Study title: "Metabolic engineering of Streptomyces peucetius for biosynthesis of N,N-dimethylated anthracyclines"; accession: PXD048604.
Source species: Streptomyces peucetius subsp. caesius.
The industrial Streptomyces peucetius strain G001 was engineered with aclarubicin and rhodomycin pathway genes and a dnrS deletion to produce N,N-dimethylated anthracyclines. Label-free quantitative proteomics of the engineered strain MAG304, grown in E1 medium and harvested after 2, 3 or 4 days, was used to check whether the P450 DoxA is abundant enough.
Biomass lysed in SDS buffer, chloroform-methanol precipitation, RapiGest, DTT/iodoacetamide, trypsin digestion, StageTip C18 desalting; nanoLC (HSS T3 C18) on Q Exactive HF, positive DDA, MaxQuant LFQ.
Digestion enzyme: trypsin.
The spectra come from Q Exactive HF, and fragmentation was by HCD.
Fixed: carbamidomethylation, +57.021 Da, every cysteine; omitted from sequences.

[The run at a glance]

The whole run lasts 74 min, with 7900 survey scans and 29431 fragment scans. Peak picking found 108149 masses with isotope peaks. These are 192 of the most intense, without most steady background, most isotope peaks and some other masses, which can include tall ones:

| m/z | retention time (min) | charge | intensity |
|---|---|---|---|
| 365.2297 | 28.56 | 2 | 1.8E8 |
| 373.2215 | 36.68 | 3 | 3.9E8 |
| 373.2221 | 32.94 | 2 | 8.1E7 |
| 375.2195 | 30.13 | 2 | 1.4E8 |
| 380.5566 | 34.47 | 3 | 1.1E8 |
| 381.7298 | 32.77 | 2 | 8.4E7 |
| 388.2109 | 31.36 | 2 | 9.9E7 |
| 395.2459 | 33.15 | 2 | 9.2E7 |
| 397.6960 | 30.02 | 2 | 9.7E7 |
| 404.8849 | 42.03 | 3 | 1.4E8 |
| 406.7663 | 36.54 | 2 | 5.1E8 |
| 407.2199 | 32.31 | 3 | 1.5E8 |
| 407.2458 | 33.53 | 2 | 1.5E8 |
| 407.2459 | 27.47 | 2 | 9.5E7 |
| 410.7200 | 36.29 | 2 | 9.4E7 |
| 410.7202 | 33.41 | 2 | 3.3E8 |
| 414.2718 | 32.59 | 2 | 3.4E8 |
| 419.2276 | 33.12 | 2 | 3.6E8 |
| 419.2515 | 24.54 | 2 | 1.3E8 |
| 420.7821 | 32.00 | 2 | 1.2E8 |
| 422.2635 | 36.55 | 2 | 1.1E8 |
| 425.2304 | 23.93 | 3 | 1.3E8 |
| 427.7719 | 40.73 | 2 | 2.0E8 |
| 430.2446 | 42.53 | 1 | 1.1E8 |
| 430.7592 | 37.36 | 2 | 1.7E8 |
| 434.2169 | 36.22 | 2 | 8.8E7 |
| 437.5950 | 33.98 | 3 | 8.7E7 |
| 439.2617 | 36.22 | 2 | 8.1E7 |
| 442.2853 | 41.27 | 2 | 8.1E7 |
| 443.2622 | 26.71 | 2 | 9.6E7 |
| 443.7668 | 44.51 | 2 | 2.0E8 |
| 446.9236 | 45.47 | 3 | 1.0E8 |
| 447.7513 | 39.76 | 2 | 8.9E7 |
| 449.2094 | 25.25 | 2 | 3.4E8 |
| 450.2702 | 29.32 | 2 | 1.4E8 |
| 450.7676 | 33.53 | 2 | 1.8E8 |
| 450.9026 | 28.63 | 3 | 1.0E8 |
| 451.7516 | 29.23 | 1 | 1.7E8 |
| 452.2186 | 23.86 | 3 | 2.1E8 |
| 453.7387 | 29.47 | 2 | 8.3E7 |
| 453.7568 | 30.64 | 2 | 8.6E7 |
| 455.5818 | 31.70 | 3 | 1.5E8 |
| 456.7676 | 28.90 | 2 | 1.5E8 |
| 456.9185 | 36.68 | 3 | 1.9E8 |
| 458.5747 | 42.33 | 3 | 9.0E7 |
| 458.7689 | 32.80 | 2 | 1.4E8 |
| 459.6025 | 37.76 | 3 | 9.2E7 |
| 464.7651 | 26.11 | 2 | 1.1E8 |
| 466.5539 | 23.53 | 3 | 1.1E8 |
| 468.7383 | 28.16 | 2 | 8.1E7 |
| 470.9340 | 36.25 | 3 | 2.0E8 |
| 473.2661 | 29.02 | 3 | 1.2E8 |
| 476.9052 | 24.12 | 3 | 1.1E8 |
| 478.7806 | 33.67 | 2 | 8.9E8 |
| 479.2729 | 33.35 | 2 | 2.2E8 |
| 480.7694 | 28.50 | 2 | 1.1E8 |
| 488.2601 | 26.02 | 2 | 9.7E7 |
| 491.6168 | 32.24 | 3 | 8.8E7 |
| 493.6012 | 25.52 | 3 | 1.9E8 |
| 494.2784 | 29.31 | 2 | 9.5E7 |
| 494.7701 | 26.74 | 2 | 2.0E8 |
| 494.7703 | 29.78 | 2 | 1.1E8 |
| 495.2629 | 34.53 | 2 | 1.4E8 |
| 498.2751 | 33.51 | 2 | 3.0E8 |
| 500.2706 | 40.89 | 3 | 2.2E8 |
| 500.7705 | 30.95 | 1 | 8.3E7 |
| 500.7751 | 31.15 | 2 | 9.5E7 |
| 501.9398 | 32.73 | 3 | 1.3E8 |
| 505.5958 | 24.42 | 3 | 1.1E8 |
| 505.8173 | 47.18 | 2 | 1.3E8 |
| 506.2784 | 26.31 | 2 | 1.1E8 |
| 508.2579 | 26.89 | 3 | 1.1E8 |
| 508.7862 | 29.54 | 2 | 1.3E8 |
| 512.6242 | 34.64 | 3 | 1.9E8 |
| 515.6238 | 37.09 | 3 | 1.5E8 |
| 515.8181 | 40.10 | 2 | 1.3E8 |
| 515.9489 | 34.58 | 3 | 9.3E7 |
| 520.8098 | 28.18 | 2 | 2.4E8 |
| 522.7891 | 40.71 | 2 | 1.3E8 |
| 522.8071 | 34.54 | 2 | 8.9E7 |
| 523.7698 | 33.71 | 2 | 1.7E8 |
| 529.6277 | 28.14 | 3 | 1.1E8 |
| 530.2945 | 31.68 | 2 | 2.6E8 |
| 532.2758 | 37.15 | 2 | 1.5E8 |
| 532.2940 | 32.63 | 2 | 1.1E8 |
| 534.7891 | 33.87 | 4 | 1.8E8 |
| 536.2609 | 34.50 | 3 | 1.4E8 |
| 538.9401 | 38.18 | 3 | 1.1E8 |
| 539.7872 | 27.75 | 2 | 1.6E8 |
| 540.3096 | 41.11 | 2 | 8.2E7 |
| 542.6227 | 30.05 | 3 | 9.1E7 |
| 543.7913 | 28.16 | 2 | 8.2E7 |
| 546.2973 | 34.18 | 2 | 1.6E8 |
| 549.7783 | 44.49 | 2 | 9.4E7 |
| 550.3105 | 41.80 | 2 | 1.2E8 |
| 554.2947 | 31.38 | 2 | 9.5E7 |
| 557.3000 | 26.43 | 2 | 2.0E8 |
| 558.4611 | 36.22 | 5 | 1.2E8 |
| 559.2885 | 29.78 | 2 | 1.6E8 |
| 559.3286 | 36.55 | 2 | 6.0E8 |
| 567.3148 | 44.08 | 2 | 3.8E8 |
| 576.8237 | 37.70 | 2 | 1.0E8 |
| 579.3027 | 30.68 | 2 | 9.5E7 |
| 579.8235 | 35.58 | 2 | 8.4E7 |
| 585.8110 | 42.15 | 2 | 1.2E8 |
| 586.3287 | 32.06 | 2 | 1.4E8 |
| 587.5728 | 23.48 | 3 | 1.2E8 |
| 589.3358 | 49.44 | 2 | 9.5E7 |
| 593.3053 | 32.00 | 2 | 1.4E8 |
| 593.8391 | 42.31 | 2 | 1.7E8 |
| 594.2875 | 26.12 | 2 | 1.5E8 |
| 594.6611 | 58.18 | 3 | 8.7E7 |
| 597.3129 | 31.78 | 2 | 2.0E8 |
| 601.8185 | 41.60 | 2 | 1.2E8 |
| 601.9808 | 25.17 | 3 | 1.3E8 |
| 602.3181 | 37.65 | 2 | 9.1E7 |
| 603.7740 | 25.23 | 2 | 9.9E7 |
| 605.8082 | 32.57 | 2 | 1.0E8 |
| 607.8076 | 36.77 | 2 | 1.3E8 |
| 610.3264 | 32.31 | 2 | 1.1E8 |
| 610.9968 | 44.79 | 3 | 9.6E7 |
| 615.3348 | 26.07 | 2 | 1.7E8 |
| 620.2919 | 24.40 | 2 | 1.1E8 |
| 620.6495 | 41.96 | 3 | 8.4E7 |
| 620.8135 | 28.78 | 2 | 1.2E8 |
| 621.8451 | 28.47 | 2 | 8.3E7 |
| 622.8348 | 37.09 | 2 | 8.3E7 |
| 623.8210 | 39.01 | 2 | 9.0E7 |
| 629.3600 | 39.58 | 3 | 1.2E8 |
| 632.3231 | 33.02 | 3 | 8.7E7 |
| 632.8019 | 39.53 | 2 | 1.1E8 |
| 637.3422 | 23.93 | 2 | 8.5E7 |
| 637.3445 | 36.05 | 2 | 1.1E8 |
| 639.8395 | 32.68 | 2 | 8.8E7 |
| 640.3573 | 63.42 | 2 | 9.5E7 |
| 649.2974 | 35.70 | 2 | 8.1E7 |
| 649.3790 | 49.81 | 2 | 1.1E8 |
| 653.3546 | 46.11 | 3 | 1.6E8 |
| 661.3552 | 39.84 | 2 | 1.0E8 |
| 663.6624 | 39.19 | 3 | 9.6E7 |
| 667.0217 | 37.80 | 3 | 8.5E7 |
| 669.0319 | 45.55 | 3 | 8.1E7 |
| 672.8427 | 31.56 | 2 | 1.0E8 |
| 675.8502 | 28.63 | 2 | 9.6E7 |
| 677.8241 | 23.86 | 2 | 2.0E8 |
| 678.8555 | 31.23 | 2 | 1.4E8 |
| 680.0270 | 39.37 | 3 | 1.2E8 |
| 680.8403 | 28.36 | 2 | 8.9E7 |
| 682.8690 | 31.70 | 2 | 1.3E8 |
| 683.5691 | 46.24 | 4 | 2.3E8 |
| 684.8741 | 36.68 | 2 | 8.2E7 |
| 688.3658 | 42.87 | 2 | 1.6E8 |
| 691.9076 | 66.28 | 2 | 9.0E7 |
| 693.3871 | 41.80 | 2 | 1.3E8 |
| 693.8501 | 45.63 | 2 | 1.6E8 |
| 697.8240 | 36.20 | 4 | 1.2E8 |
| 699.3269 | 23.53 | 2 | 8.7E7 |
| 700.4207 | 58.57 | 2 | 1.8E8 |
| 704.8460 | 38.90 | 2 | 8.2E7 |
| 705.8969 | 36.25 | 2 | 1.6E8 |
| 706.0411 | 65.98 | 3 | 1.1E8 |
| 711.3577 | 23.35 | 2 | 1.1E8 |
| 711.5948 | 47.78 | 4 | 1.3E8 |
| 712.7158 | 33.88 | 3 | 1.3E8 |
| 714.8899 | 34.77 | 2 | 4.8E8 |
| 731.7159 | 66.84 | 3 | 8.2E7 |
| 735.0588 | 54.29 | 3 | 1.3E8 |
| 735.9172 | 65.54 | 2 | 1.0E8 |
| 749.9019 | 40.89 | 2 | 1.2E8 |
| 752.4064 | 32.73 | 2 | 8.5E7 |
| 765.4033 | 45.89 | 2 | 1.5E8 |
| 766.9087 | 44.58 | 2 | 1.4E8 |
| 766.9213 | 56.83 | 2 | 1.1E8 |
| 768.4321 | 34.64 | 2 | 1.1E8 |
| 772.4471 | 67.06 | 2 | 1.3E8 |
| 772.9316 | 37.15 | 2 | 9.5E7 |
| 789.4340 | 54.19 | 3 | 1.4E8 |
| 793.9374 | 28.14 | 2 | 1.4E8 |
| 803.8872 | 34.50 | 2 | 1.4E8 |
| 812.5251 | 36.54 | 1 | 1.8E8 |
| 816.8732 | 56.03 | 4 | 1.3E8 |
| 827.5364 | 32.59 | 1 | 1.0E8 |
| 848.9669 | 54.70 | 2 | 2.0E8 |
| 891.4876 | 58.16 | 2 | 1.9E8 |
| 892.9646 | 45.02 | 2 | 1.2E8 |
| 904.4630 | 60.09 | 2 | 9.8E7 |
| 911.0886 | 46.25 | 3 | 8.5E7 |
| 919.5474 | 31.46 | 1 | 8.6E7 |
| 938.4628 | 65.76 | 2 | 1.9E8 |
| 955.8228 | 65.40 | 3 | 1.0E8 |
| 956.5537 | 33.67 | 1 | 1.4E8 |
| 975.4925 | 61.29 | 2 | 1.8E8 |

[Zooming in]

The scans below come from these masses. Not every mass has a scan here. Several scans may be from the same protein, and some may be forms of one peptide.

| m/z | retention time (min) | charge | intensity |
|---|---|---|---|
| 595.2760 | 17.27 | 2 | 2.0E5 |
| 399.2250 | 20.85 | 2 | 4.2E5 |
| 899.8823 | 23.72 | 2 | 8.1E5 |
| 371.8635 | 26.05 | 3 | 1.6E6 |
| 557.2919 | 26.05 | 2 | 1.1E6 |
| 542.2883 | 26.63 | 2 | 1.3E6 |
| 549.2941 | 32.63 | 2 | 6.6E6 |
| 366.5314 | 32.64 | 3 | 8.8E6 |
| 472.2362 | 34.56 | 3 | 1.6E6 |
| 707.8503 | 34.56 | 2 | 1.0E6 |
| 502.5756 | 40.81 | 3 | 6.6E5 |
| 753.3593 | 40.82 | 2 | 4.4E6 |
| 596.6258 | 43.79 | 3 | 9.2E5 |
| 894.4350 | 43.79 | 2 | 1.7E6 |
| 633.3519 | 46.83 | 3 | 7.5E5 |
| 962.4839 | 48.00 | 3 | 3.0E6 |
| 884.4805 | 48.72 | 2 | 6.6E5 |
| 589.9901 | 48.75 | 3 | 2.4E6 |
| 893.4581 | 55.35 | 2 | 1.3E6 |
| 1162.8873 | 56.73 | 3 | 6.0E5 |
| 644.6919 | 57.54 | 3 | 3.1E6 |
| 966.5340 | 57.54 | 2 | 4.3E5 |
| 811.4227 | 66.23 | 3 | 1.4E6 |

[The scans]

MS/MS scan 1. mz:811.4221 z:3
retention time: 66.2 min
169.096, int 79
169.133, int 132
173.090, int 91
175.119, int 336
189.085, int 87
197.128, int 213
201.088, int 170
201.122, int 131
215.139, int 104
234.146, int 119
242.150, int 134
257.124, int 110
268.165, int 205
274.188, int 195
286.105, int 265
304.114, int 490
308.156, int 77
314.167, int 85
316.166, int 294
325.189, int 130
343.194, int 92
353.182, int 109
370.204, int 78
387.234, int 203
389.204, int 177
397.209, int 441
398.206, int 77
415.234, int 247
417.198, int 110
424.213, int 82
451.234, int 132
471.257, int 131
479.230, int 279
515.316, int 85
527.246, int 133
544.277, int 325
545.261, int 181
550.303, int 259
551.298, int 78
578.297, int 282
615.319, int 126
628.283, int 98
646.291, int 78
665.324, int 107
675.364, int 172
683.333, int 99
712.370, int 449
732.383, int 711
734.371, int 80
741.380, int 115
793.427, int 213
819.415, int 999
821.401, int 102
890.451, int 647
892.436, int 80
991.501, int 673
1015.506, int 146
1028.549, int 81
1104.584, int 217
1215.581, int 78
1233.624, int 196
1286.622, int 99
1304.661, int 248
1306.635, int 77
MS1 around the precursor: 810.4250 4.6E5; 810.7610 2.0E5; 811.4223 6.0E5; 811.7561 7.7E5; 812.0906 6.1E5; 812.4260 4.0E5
Best match: TSDIGATLQQIAELTASGCQIVR - 99%
Protein: 4-hydroxy-3-methylbut-2-en-1-yl diphosphate synthase (flavodoxin) (ispG, A0ABY6IEX4)
What each peak is: 173.090 is int. AT; 175.119 is y1+; 189.085 is b2+; 197.128 is int. TL-H2O; 201.088 is int. AE; 215.139 is int. TL; 242.150 is int. LQ; 257.124 is int. QQ; 274.188 is y2+; 286.105 is b3-H2O+; 304.114 is b3+; 389.204 is a4+; 417.198 is b4+; 471.257 is int. TLQQ; 527.246 is b6-H2O+; 544.277 is y10-NH3++; 545.261 is b6+; 675.364 is y5+; 732.383 is y6+; 741.380 is b8-H2O+; 819.415 is y7+; 890.451 is y8+; 991.501 is y9+; 1015.506 is b10+; 1104.584 is y10+; 1233.624 is y11+; 1304.661 is y12+

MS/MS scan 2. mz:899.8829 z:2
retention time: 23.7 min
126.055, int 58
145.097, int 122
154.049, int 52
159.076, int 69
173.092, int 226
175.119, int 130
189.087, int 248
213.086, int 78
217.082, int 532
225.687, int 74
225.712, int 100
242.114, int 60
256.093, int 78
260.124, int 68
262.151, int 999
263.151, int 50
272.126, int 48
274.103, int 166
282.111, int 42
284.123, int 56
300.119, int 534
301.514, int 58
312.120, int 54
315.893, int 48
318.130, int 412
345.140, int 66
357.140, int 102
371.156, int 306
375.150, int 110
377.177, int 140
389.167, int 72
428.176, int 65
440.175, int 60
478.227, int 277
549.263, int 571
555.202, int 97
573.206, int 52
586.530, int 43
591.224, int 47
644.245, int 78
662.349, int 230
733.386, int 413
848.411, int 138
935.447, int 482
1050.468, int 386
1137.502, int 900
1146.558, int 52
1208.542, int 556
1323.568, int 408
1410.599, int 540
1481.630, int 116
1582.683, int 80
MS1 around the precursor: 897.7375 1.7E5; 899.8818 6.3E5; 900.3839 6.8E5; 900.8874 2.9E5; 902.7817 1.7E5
Best match: SETASDASDSDALATDSR - 99%
What each peak is: 145.097 is int. TA-CO; 159.076 is int. AS; 173.092 is int. TA; 175.119 is y1+; 189.087 is a2+; 217.082 is b2+; 242.114 is int. TAS-H2O; 256.093 is int. ASD-H2O; 260.124 is int. TAS; 262.151 is y2+; 274.103 is int. ASD; 300.119 is b3-H2O+; 318.130 is b3+; 345.140 is int. ASDA; 371.156 is b4-H2O+; 375.150 is int. TASD; 377.177 is y3+; 389.167 is b4+; 478.227 is y4+; 549.263 is y5+; 591.224 is b6+; 662.349 is y6+; 733.386 is y7+; 848.411 is y8+; 935.447 is y9+; 1050.468 is y10+; 1137.502 is y11+; 1208.542 is y12+; 1323.568 is y13+; 1410.599 is y14+; 1481.630 is y15+; 1582.683 is y16+

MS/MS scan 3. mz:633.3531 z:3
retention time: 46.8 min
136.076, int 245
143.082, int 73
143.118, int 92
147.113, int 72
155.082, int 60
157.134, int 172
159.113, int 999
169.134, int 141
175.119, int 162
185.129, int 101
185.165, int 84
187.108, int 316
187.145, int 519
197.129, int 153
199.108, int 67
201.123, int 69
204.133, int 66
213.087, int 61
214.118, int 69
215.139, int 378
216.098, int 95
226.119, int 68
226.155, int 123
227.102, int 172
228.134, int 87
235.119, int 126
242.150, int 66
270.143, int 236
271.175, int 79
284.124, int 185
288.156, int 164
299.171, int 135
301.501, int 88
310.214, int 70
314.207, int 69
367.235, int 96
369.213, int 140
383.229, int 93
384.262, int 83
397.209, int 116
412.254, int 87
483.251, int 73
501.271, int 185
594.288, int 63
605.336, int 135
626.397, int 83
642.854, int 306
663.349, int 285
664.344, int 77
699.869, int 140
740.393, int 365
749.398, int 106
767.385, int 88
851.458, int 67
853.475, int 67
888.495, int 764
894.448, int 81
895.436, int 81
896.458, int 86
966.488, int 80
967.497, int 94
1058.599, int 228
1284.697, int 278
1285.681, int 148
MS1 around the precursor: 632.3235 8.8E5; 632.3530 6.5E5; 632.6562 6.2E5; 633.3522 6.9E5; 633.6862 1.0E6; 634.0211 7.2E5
Best match: SVTLVNPEGLPKPEVYR - 99%
What each peak is: 136.076 is imm. Y; 159.113 is a2+; 175.119 is y1+; 187.108 is b2+; 187.145 is int. TL-CO; 197.129 is int. TL-H2O; 199.108 is int. PE-CO; 201.123 is int. VT; 214.118 is int. VN; 215.139 is int. TL; 226.155 is int. PK; 227.102 is int. PE; 270.143 is b3-H2O+; 284.124 is int. PEG; 288.156 is b3+; 314.207 is int. VTL; 383.229 is b4-H2O+; 397.209 is int. PEGL; 642.854 is y11++; 663.349 is y5+; 699.869 is y12++; 740.393 is y13-H2O++; 749.398 is y13++; 888.495 is y7+; 1058.599 is y9+; 1284.697 is y11+

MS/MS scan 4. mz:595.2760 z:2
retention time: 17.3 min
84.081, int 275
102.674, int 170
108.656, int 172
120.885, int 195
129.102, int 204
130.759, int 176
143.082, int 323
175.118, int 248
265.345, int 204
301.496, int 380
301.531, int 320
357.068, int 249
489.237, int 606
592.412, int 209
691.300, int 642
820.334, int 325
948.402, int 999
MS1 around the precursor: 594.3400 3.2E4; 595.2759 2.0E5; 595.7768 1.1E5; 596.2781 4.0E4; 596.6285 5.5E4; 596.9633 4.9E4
Best match: AAVGAESDGAADR - 99%
What each peak is: 143.082 is b2+; 175.118 is y1+; 489.237 is y5+; 691.300 is y7+; 820.334 is y8+; 948.402 is y10+

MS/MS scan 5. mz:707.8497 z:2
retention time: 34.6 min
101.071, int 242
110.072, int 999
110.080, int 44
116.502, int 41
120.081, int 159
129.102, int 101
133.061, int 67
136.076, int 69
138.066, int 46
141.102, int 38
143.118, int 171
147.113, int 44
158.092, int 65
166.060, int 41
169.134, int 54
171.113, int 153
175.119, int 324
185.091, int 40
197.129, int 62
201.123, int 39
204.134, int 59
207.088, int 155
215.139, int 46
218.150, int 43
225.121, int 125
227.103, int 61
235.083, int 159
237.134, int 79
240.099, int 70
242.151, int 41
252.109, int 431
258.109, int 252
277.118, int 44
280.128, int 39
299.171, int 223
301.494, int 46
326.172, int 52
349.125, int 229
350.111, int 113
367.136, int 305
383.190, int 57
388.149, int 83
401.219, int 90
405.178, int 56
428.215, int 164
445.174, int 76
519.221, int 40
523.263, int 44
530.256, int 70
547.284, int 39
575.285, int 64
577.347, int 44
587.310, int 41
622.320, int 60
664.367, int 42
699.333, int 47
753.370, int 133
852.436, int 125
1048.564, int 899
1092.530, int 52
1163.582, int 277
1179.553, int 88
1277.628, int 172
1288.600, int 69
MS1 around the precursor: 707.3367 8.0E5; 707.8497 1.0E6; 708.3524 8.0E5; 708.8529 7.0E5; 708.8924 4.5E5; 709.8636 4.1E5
Best match: HNDPVVMVNAYR - 99%
Protein: 4-hydroxy-3-methylbut-2-en-1-yl diphosphate synthase (flavodoxin) (ispG, A0ABY6IEX4)
What each peak is: 110.072 is imm. H; 136.076 is imm. Y; 158.092 is y1-NH3+; 169.134 is int. PV-CO; 175.119 is y1+; 197.129 is int. PV; 235.083 is b2-NH3+; 252.109 is b2+; 349.125 is b3-H2O+; 350.111 is b3-NH3+; 367.136 is b3+; 523.263 is y4+; 530.256 is b10-H2O++; 622.320 is y5+; 699.333 is precursor-NH3++; 753.370 is y6+; 852.436 is y7+; 1048.564 is y9+; 1163.582 is y10+; 1277.628 is y11+

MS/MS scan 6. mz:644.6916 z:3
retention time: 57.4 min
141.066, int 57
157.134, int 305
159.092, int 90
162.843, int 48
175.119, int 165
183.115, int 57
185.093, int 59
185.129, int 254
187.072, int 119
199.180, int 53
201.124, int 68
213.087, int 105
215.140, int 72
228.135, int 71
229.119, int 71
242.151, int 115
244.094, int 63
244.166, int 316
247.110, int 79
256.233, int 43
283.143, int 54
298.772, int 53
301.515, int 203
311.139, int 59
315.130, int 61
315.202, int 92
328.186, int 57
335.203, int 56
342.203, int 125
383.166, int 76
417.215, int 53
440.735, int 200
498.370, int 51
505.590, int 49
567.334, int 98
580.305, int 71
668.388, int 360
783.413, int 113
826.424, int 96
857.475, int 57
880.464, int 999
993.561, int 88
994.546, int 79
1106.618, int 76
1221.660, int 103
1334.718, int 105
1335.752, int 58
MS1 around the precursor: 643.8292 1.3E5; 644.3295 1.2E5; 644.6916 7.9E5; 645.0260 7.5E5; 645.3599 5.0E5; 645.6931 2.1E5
Best match: LAGEGAVLDLLPDTGHVVR - 99%
What each peak is: 157.134 is a2+; 175.119 is y1+; 185.093 is int. PD-CO; 185.129 is b2+; 187.072 is int. GE; 201.124 is int. LD-CO; 213.087 is int. PD; 228.135 is int. GAV; 229.119 is int. LD; 242.151 is b3+; 244.094 is int. GEG; 315.130 is int. AGEG; 328.186 is int. VLD; 342.203 is int. LDL; 440.735 is y8++; 567.334 is y5+; 580.305 is b7-H2O+; 668.388 is y6+; 783.413 is y7+; 826.424 is b9+; 880.464 is y8+; 1221.660 is y11+

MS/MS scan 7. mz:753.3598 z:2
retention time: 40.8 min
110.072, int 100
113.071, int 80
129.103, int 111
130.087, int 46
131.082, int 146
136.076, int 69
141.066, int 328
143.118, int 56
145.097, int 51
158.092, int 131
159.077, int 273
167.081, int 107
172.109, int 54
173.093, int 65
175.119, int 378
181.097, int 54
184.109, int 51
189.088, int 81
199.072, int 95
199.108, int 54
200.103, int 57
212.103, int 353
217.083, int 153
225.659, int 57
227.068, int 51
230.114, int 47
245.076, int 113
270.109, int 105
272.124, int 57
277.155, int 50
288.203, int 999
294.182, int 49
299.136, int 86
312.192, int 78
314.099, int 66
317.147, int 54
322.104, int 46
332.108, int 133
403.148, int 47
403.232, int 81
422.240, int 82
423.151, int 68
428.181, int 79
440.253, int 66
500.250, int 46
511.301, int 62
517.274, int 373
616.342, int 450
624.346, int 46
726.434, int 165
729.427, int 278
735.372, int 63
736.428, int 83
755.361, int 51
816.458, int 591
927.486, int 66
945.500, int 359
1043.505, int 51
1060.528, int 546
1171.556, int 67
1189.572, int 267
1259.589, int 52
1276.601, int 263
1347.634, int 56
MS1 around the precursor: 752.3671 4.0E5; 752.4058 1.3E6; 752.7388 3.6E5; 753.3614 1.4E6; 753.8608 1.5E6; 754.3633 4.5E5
Best match: GTASEDESLVNDLR - 99%
What each peak is: 131.082 is a2+; 141.066 is b2-H2O+; 145.097 is int. TA-CO; 158.092 is y1-NH3+; 159.077 is b2+; 173.093 is int. TA; 175.119 is y1+; 189.088 is int. SE-CO; 199.072 is int. SE-H2O; 212.103 is b3-H2O+; 217.083 is int. SE; 227.068 is int. ED-H2O; 230.114 is b3+; 245.076 is int. ED; 288.203 is y2+; 299.136 is b4-H2O+; 314.099 is int. SED-H2O; 317.147 is b4+; 332.108 is int. SED; 403.148 is int. ASED; 403.232 is y3+; 428.181 is b5-H2O+; 500.250 is y4-NH3+; 517.274 is y4+; 616.342 is y5+; 729.427 is y6+; 816.458 is y7+; 927.486 is y8-H2O+; 945.500 is y8+; 1043.505 is y9-NH3+; 1060.528 is y9+; 1171.556 is y10-H2O+; 1189.572 is y10+; 1276.601 is y11+; 1347.634 is y12+

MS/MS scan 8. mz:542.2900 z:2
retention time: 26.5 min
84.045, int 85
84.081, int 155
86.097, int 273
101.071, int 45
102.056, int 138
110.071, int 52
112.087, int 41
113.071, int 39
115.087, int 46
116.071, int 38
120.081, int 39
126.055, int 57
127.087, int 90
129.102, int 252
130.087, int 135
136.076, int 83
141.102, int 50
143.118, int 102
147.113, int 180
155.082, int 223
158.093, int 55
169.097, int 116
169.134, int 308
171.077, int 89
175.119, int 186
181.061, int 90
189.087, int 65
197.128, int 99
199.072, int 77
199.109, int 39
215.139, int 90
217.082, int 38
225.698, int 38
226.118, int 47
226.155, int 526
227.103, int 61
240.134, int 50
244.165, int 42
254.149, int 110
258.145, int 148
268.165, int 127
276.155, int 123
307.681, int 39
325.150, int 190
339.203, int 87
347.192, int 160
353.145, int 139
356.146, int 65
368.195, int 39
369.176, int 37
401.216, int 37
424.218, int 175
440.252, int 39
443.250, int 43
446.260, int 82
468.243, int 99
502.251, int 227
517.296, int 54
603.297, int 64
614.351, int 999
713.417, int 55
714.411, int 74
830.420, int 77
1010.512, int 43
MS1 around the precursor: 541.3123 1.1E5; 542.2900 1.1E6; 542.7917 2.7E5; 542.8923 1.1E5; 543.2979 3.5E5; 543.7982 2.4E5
Best match: ESGPVPAVAEK - 99%
What each peak is: 84.045 is imm. E-H2O; 84.081 is imm. K-NH3; 102.056 is a1+; 129.102 is y1-H2O+; 130.087 is y1-NH3+; 147.113 is y1+; 189.087 is a2+; 199.072 is b2-H2O+; 217.082 is b2+; 254.149 is int. GPV; 258.145 is y2-H2O+; 268.165 is int. VPA; 276.155 is y2+; 307.681 is y6++; 339.203 is int. PAVA; 347.192 is y3+; 353.145 is b4-H2O+; 446.260 is y4+; 468.243 is int. PAVAE; 517.296 is y5+; 614.351 is y6+; 713.417 is y7+

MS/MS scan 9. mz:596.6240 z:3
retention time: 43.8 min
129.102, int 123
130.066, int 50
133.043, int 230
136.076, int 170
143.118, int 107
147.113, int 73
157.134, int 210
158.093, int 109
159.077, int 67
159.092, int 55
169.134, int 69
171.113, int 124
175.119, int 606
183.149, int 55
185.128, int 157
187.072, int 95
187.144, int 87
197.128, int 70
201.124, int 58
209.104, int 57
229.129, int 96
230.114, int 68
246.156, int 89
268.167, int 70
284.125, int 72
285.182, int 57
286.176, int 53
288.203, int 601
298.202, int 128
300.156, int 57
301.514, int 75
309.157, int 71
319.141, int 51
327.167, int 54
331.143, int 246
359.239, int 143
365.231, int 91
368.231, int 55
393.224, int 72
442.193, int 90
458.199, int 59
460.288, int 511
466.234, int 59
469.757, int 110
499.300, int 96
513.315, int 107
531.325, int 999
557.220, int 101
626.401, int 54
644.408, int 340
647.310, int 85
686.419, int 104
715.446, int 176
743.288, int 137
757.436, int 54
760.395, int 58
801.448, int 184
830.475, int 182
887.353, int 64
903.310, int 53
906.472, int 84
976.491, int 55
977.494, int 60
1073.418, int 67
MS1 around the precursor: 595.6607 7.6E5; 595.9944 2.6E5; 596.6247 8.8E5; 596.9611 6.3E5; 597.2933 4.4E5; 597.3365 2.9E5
Best match: VACPTQDDADALATIAR - 99%
Protein: 4-hydroxy-3-methylbut-2-en-1-yl diphosphate synthase (flavodoxin) (ispG, A0ABY6IEX4)
What each peak is: 133.043 is imm. C(cam); 143.118 is a2+; 157.134 is int. AL-CO; 158.093 is y1-NH3+; 159.077 is int. DA-CO; 171.113 is b2+; 175.119 is y1+; 185.128 is int. AL; 187.072 is int. DA; 229.129 is y2-NH3+; 230.114 is int. TQ; 246.156 is y2+; 268.167 is int. LAT-H2O; 286.176 is int. LAT; 300.156 is int. DAL; 309.157 is int. PTQ-H2O; 327.167 is int. PTQ; 331.143 is b3+; 359.239 is y3+; 442.193 is int. PTQD; 460.288 is y4+; 513.315 is y5-H2O+; 531.325 is y5+; 557.220 is int. PTQDD; 626.401 is y6-H2O+; 644.408 is y6+; 715.446 is y7+; 830.475 is y8+; 887.353 is b8+; 1073.418 is b10+

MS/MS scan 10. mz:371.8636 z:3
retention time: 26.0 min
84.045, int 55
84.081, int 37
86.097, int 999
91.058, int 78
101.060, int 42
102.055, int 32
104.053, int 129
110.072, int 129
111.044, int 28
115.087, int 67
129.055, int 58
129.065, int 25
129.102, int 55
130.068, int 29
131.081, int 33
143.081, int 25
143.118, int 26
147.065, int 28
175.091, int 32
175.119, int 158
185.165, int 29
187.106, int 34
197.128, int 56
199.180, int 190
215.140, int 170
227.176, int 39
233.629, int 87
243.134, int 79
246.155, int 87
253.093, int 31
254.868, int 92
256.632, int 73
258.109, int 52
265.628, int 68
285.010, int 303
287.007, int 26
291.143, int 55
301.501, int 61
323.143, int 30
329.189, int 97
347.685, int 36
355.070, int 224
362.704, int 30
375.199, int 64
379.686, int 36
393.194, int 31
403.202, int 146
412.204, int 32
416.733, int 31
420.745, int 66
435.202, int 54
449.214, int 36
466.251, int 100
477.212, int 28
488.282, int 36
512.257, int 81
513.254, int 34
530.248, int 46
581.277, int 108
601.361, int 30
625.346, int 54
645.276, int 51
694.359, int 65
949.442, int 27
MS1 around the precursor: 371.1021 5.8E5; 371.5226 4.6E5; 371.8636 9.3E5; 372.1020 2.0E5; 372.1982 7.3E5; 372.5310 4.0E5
Best match: IIEIDHAM[Oxidation]R - 99%
What each peak is: 84.045 is imm. E-H2O; 86.097 is imm. L/I; 102.055 is imm. E; 104.053 is imm. M; 110.072 is imm. H; 175.119 is y1+; 199.180 is a2+; 227.176 is b2+; 233.629 is y4-CH4SO++; 265.628 is y4++; 291.143 is y5-CH4SO++; 323.143 is y5++; 347.685 is y6-CH4SO++; 379.686 is y6++; 393.194 is y3+; 435.202 is y7-H2O++; 466.251 is y4-CH4SO+; 530.248 is y4+; 581.277 is y5-CH4SO+; 645.276 is y5+; 694.359 is y6-CH4SO+

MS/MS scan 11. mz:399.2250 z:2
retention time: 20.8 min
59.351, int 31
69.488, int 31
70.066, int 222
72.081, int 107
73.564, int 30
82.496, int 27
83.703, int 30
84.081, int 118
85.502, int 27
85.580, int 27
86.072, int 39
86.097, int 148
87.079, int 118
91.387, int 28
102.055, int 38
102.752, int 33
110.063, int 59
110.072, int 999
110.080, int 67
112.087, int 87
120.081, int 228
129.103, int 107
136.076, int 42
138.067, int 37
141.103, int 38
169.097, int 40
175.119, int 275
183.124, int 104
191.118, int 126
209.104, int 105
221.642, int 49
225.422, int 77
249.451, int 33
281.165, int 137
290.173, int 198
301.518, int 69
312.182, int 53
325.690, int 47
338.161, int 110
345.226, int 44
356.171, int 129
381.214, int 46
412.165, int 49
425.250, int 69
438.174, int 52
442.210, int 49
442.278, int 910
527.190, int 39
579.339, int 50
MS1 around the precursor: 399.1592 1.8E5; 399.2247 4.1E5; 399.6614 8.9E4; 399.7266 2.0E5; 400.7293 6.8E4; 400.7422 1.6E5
Best match: FAHPAVR - 98%
What each peak is: 70.066 is imm. P; 72.081 is imm. V; 110.072 is imm. H; 112.087 is imm. R-NH3; 120.081 is imm. F; 141.103 is int. PA-CO; 169.097 is int. PA; 175.119 is y1+; 191.118 is a2+; 209.104 is int. AH; 221.642 is y4++; 290.173 is y5++; 325.690 is y6++; 338.161 is b3-H2O+; 345.226 is y3+; 356.171 is b3+; 425.250 is y4-NH3+; 442.278 is y4+; 579.339 is y5+

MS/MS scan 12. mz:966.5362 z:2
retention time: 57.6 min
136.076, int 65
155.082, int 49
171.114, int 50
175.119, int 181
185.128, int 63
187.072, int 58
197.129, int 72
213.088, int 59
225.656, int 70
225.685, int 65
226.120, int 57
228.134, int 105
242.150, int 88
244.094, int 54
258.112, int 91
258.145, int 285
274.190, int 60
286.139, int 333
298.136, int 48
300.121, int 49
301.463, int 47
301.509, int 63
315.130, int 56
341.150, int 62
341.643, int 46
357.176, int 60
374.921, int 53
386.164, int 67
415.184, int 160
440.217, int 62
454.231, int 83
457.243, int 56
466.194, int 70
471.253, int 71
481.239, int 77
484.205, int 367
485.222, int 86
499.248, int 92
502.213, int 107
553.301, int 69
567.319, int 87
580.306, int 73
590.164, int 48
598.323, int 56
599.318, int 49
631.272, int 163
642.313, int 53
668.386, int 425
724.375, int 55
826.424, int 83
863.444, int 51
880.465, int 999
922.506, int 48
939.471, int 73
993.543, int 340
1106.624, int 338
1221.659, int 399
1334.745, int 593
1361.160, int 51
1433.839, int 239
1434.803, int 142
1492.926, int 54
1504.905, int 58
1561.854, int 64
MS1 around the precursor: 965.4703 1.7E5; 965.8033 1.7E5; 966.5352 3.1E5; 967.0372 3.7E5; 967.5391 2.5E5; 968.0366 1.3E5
The same neutral mass as scan 6, in a different charge state and at about the same time. Recurring here: scan 6's b2+, b3+, b9+, y1+, y6+, y8+ and y11+.
Best match: LAGEGAVLDLLPDTGHVVR - 99%
What each peak is: 171.114 is int. AV; 175.119 is y1+; 185.128 is b2+; 187.072 is int. GE; 213.088 is int. PD; 228.134 is int. GAV; 242.150 is b3+; 244.094 is int. GEG; 274.190 is y2+; 315.130 is int. AGEG; 357.176 is int. EGAV; 481.239 is b6-H2O+; 499.248 is b6+; 580.306 is b7-H2O+; 598.323 is b7+; 668.386 is y6+; 826.424 is b9+; 863.444 is y8-NH3+; 880.465 is y8+; 993.543 is y9+; 1106.624 is y10+; 1221.659 is y11+; 1334.745 is y12+; 1433.839 is y13+; 1561.854 is y15+

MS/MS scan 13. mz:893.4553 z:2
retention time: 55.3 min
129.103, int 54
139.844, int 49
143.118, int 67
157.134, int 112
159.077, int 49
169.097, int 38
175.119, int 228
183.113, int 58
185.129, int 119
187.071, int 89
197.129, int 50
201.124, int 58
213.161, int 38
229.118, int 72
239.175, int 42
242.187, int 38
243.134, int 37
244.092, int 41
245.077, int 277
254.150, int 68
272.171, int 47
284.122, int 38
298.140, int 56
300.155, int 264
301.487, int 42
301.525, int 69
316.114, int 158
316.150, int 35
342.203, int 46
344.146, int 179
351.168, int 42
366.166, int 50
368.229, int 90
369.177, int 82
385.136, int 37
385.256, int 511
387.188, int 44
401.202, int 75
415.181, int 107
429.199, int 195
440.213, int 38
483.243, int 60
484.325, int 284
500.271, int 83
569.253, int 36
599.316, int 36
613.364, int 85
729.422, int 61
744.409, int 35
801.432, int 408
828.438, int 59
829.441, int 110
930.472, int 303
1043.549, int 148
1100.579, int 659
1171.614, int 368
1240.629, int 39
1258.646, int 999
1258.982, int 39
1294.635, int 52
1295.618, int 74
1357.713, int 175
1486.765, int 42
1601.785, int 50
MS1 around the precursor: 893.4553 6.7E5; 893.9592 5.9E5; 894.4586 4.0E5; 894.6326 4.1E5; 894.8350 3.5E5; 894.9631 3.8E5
Best match: LADEVSAGLEGMEVPLR - 99%
Protein: 4-hydroxy-3-methylbut-2-en-1-yl diphosphate synthase (flavodoxin) (ispG, A0ABY6IEX4)
What each peak is: 157.134 is a2+; 159.077 is int. SA; 175.119 is y1+; 185.129 is b2+; 187.071 is int. AD; 197.129 is int. VP; 201.124 is int. EV-CO; 229.118 is int. EV; 243.134 is int. LE; 245.077 is int. DE; 298.140 is int. EVS-H2O; 300.155 is b3+; 316.114 is int. ADE; 316.150 is int. EVS; 344.146 is int. DEV; 368.229 is y3-NH3+; 385.256 is y3+; 387.188 is int. EVSA; 401.202 is a4+; 415.181 is int. ADEV; 429.199 is b4+; 484.325 is y4+; 613.364 is y5+; 744.409 is y6+; 801.432 is y7+; 930.472 is y8+; 1043.549 is y9+; 1100.579 is y10+; 1171.614 is y11+; 1240.629 is y12-H2O+; 1258.646 is y12+; 1357.713 is y13+; 1486.765 is y14+; 1601.785 is y15+

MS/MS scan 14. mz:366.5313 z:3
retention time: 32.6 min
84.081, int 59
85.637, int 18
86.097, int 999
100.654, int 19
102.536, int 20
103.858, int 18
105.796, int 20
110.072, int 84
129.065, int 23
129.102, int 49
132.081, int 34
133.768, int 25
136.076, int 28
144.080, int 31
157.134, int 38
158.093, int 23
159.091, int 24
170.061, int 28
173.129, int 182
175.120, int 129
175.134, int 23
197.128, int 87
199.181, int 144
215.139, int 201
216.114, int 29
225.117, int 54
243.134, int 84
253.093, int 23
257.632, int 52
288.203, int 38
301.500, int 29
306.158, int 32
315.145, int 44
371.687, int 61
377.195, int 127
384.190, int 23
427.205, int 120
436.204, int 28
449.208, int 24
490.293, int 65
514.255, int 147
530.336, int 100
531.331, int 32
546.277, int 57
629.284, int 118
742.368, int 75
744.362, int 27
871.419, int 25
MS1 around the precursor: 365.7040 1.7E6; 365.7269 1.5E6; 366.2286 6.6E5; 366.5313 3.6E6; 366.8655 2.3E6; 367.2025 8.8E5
Relative to scan 10, this peptide measures about 16.00 Da lighter. Recurring here: that scan's y1+. Shifted by that mass, divided by the ion's charge: that scan's y3+ to 377.195, y4+ to 514.255, y4++ to 257.632, y5+ to 629.284, y5++ to 315.145.
Best match: IIEIDHAMR - 99%
What each peak is: 86.097 is imm. L/I; 110.072 is imm. H; 158.093 is y1-NH3+; 175.120 is y1+; 199.181 is a2+; 215.139 is int. IE-CO; 243.134 is int. IE; 253.093 is int. DH; 257.632 is y4++; 306.158 is y2+; 315.145 is y5++; 371.687 is y6++; 377.195 is y3+; 427.205 is y7-H2O++; 436.204 is y7++; 514.255 is y4+; 629.284 is y5+; 742.368 is y6+; 871.419 is y7+

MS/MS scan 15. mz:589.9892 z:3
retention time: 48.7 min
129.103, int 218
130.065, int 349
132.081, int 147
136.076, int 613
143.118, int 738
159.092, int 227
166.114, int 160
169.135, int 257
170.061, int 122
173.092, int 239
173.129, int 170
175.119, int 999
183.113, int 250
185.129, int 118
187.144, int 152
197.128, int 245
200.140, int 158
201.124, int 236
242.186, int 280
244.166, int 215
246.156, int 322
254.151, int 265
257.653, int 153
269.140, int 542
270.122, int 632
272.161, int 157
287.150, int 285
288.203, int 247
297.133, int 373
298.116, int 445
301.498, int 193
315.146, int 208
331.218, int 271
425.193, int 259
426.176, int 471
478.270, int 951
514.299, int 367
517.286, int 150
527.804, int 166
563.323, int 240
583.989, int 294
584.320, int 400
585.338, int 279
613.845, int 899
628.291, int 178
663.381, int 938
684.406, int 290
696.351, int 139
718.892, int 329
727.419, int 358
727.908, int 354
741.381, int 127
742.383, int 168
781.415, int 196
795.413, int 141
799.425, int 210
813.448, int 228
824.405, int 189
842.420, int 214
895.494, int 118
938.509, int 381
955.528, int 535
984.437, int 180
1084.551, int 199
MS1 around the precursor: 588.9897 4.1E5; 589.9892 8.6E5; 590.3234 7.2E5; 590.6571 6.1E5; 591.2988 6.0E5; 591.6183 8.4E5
Best match: QWQVTAVPVLEGERR - 99%
What each peak is: 159.092 is imm. W; 166.114 is y2++; 169.135 is int. VP-CO; 173.092 is int. TA; 173.129 is int. VT-CO; 175.119 is y1+; 183.113 is int. VT-H2O; 197.128 is int. VP; 201.124 is int. VT; 254.151 is int. VTA-H2O; 272.161 is int. VTA; 287.150 is a2+; 297.133 is b2-H2O+; 298.116 is b2-NH3+; 315.146 is b2+; 331.218 is y2+; 425.193 is b3-H2O+; 426.176 is b3-NH3+; 478.270 is y8++; 517.286 is y4+; 527.804 is y9++; 563.323 is y10++; 583.989 is precursor-H2O+++; 584.320 is precursor-NH3+++; 613.845 is y11++; 663.381 is y12++; 696.351 is b6-H2O+; 718.892 is y13-NH3++; 727.419 is y13++; 742.383 is y6-NH3+; 795.413 is b7-H2O+; 938.509 is y8-NH3+; 955.528 is y8+

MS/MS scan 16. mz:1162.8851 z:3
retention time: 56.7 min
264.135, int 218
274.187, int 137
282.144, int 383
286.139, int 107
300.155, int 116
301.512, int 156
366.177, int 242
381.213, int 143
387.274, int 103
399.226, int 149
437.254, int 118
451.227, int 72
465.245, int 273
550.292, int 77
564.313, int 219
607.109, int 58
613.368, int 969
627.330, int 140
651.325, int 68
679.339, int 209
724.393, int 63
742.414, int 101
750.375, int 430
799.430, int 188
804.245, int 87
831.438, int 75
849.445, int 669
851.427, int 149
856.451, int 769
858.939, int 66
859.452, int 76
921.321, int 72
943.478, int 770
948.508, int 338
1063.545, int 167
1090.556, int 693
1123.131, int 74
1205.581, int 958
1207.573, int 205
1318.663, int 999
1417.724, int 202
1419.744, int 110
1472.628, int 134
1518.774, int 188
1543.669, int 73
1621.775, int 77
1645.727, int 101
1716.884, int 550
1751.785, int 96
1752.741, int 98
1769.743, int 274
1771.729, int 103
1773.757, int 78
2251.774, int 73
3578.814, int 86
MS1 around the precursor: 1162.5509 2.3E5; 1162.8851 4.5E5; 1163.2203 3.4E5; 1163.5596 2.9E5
Best match: LDHVVDAVVDSGDCGTEPTTVIDFSGGEPEIVR selected as M+1 - 99%
What each peak is: 274.187 is y2+; 282.144 is int. PTT-H2O; 286.139 is int. VDA; 300.155 is int. PTT; 366.177 is b3+; 387.274 is y3+; 399.226 is int. PTTV; 451.227 is int. DHVV; 465.245 is b4+; 564.313 is b5+; 613.368 is y5+; 627.330 is int. PTTVID; 651.325 is y12-NH3++; 679.339 is b6+; 724.393 is y6-H2O+; 742.414 is y6+; 750.375 is b7+; 799.430 is y7+; 831.438 is b8-H2O+; 849.445 is b8+; 856.451 is y8+; 858.939 is y16++; 943.478 is y9+; 948.508 is b9+; 1063.545 is b10+; 1090.556 is y10+; 1205.581 is y11+; 1207.573 is b12+; 1318.663 is y12+; 1417.724 is y13+; 1518.774 is y14+; 1716.884 is y16+; 1769.743 is b17+

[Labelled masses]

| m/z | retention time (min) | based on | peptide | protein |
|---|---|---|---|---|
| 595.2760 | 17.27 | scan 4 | AAVGAESDGAADR | - |
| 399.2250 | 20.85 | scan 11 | FAHPAVR | - |
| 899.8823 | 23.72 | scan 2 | SETASDASDSDALATDSR | - |
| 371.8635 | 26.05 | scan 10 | IIEIDHAM[Oxidation]R | - |
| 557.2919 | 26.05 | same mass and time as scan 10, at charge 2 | IIEIDHAM[Oxidation]R | - |
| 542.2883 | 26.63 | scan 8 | ESGPVPAVAEK | - |
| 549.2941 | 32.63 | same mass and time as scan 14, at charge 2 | IIEIDHAMR | - |
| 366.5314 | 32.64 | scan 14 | IIEIDHAMR | - |
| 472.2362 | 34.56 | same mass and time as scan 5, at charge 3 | HNDPVVMVNAYR | ispG |
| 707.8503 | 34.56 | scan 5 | HNDPVVMVNAYR | ispG |
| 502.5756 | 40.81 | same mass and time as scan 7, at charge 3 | GTASEDESLVNDLR | - |
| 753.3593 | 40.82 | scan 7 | GTASEDESLVNDLR | - |
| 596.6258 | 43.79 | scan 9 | VACPTQDDADALATIAR | ispG |
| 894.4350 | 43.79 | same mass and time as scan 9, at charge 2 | VACPTQDDADALATIAR | ispG |
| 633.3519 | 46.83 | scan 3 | SVTLVNPEGLPKPEVYR | - |
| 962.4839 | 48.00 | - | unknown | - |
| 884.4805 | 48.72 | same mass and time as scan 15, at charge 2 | QWQVTAVPVLEGERR | - |
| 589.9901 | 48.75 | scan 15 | QWQVTAVPVLEGERR | - |
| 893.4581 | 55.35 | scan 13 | LADEVSAGLEGMEVPLR | ispG |
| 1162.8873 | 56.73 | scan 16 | LDHVVDAVVDSGDCGTEPTTVIDFSGGEPEIVR selected as M+1 | - |
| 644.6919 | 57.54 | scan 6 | LAGEGAVLDLLPDTGHVVR | - |
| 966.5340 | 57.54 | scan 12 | LAGEGAVLDLLPDTGHVVR | - |
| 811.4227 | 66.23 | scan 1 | TSDIGATLQQIAELTASGCQIVR | ispG |

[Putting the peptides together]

- Scans 1, 5, 9 and 13: 4 peptides of 4-hydroxy-3-methylbut-2-en-1-yl diphosphate synthase (flavodoxin) (ispG, A0ABY6IEX4). These scans cover residues 47-86, 192-203 and 293-309 of its 389 residues.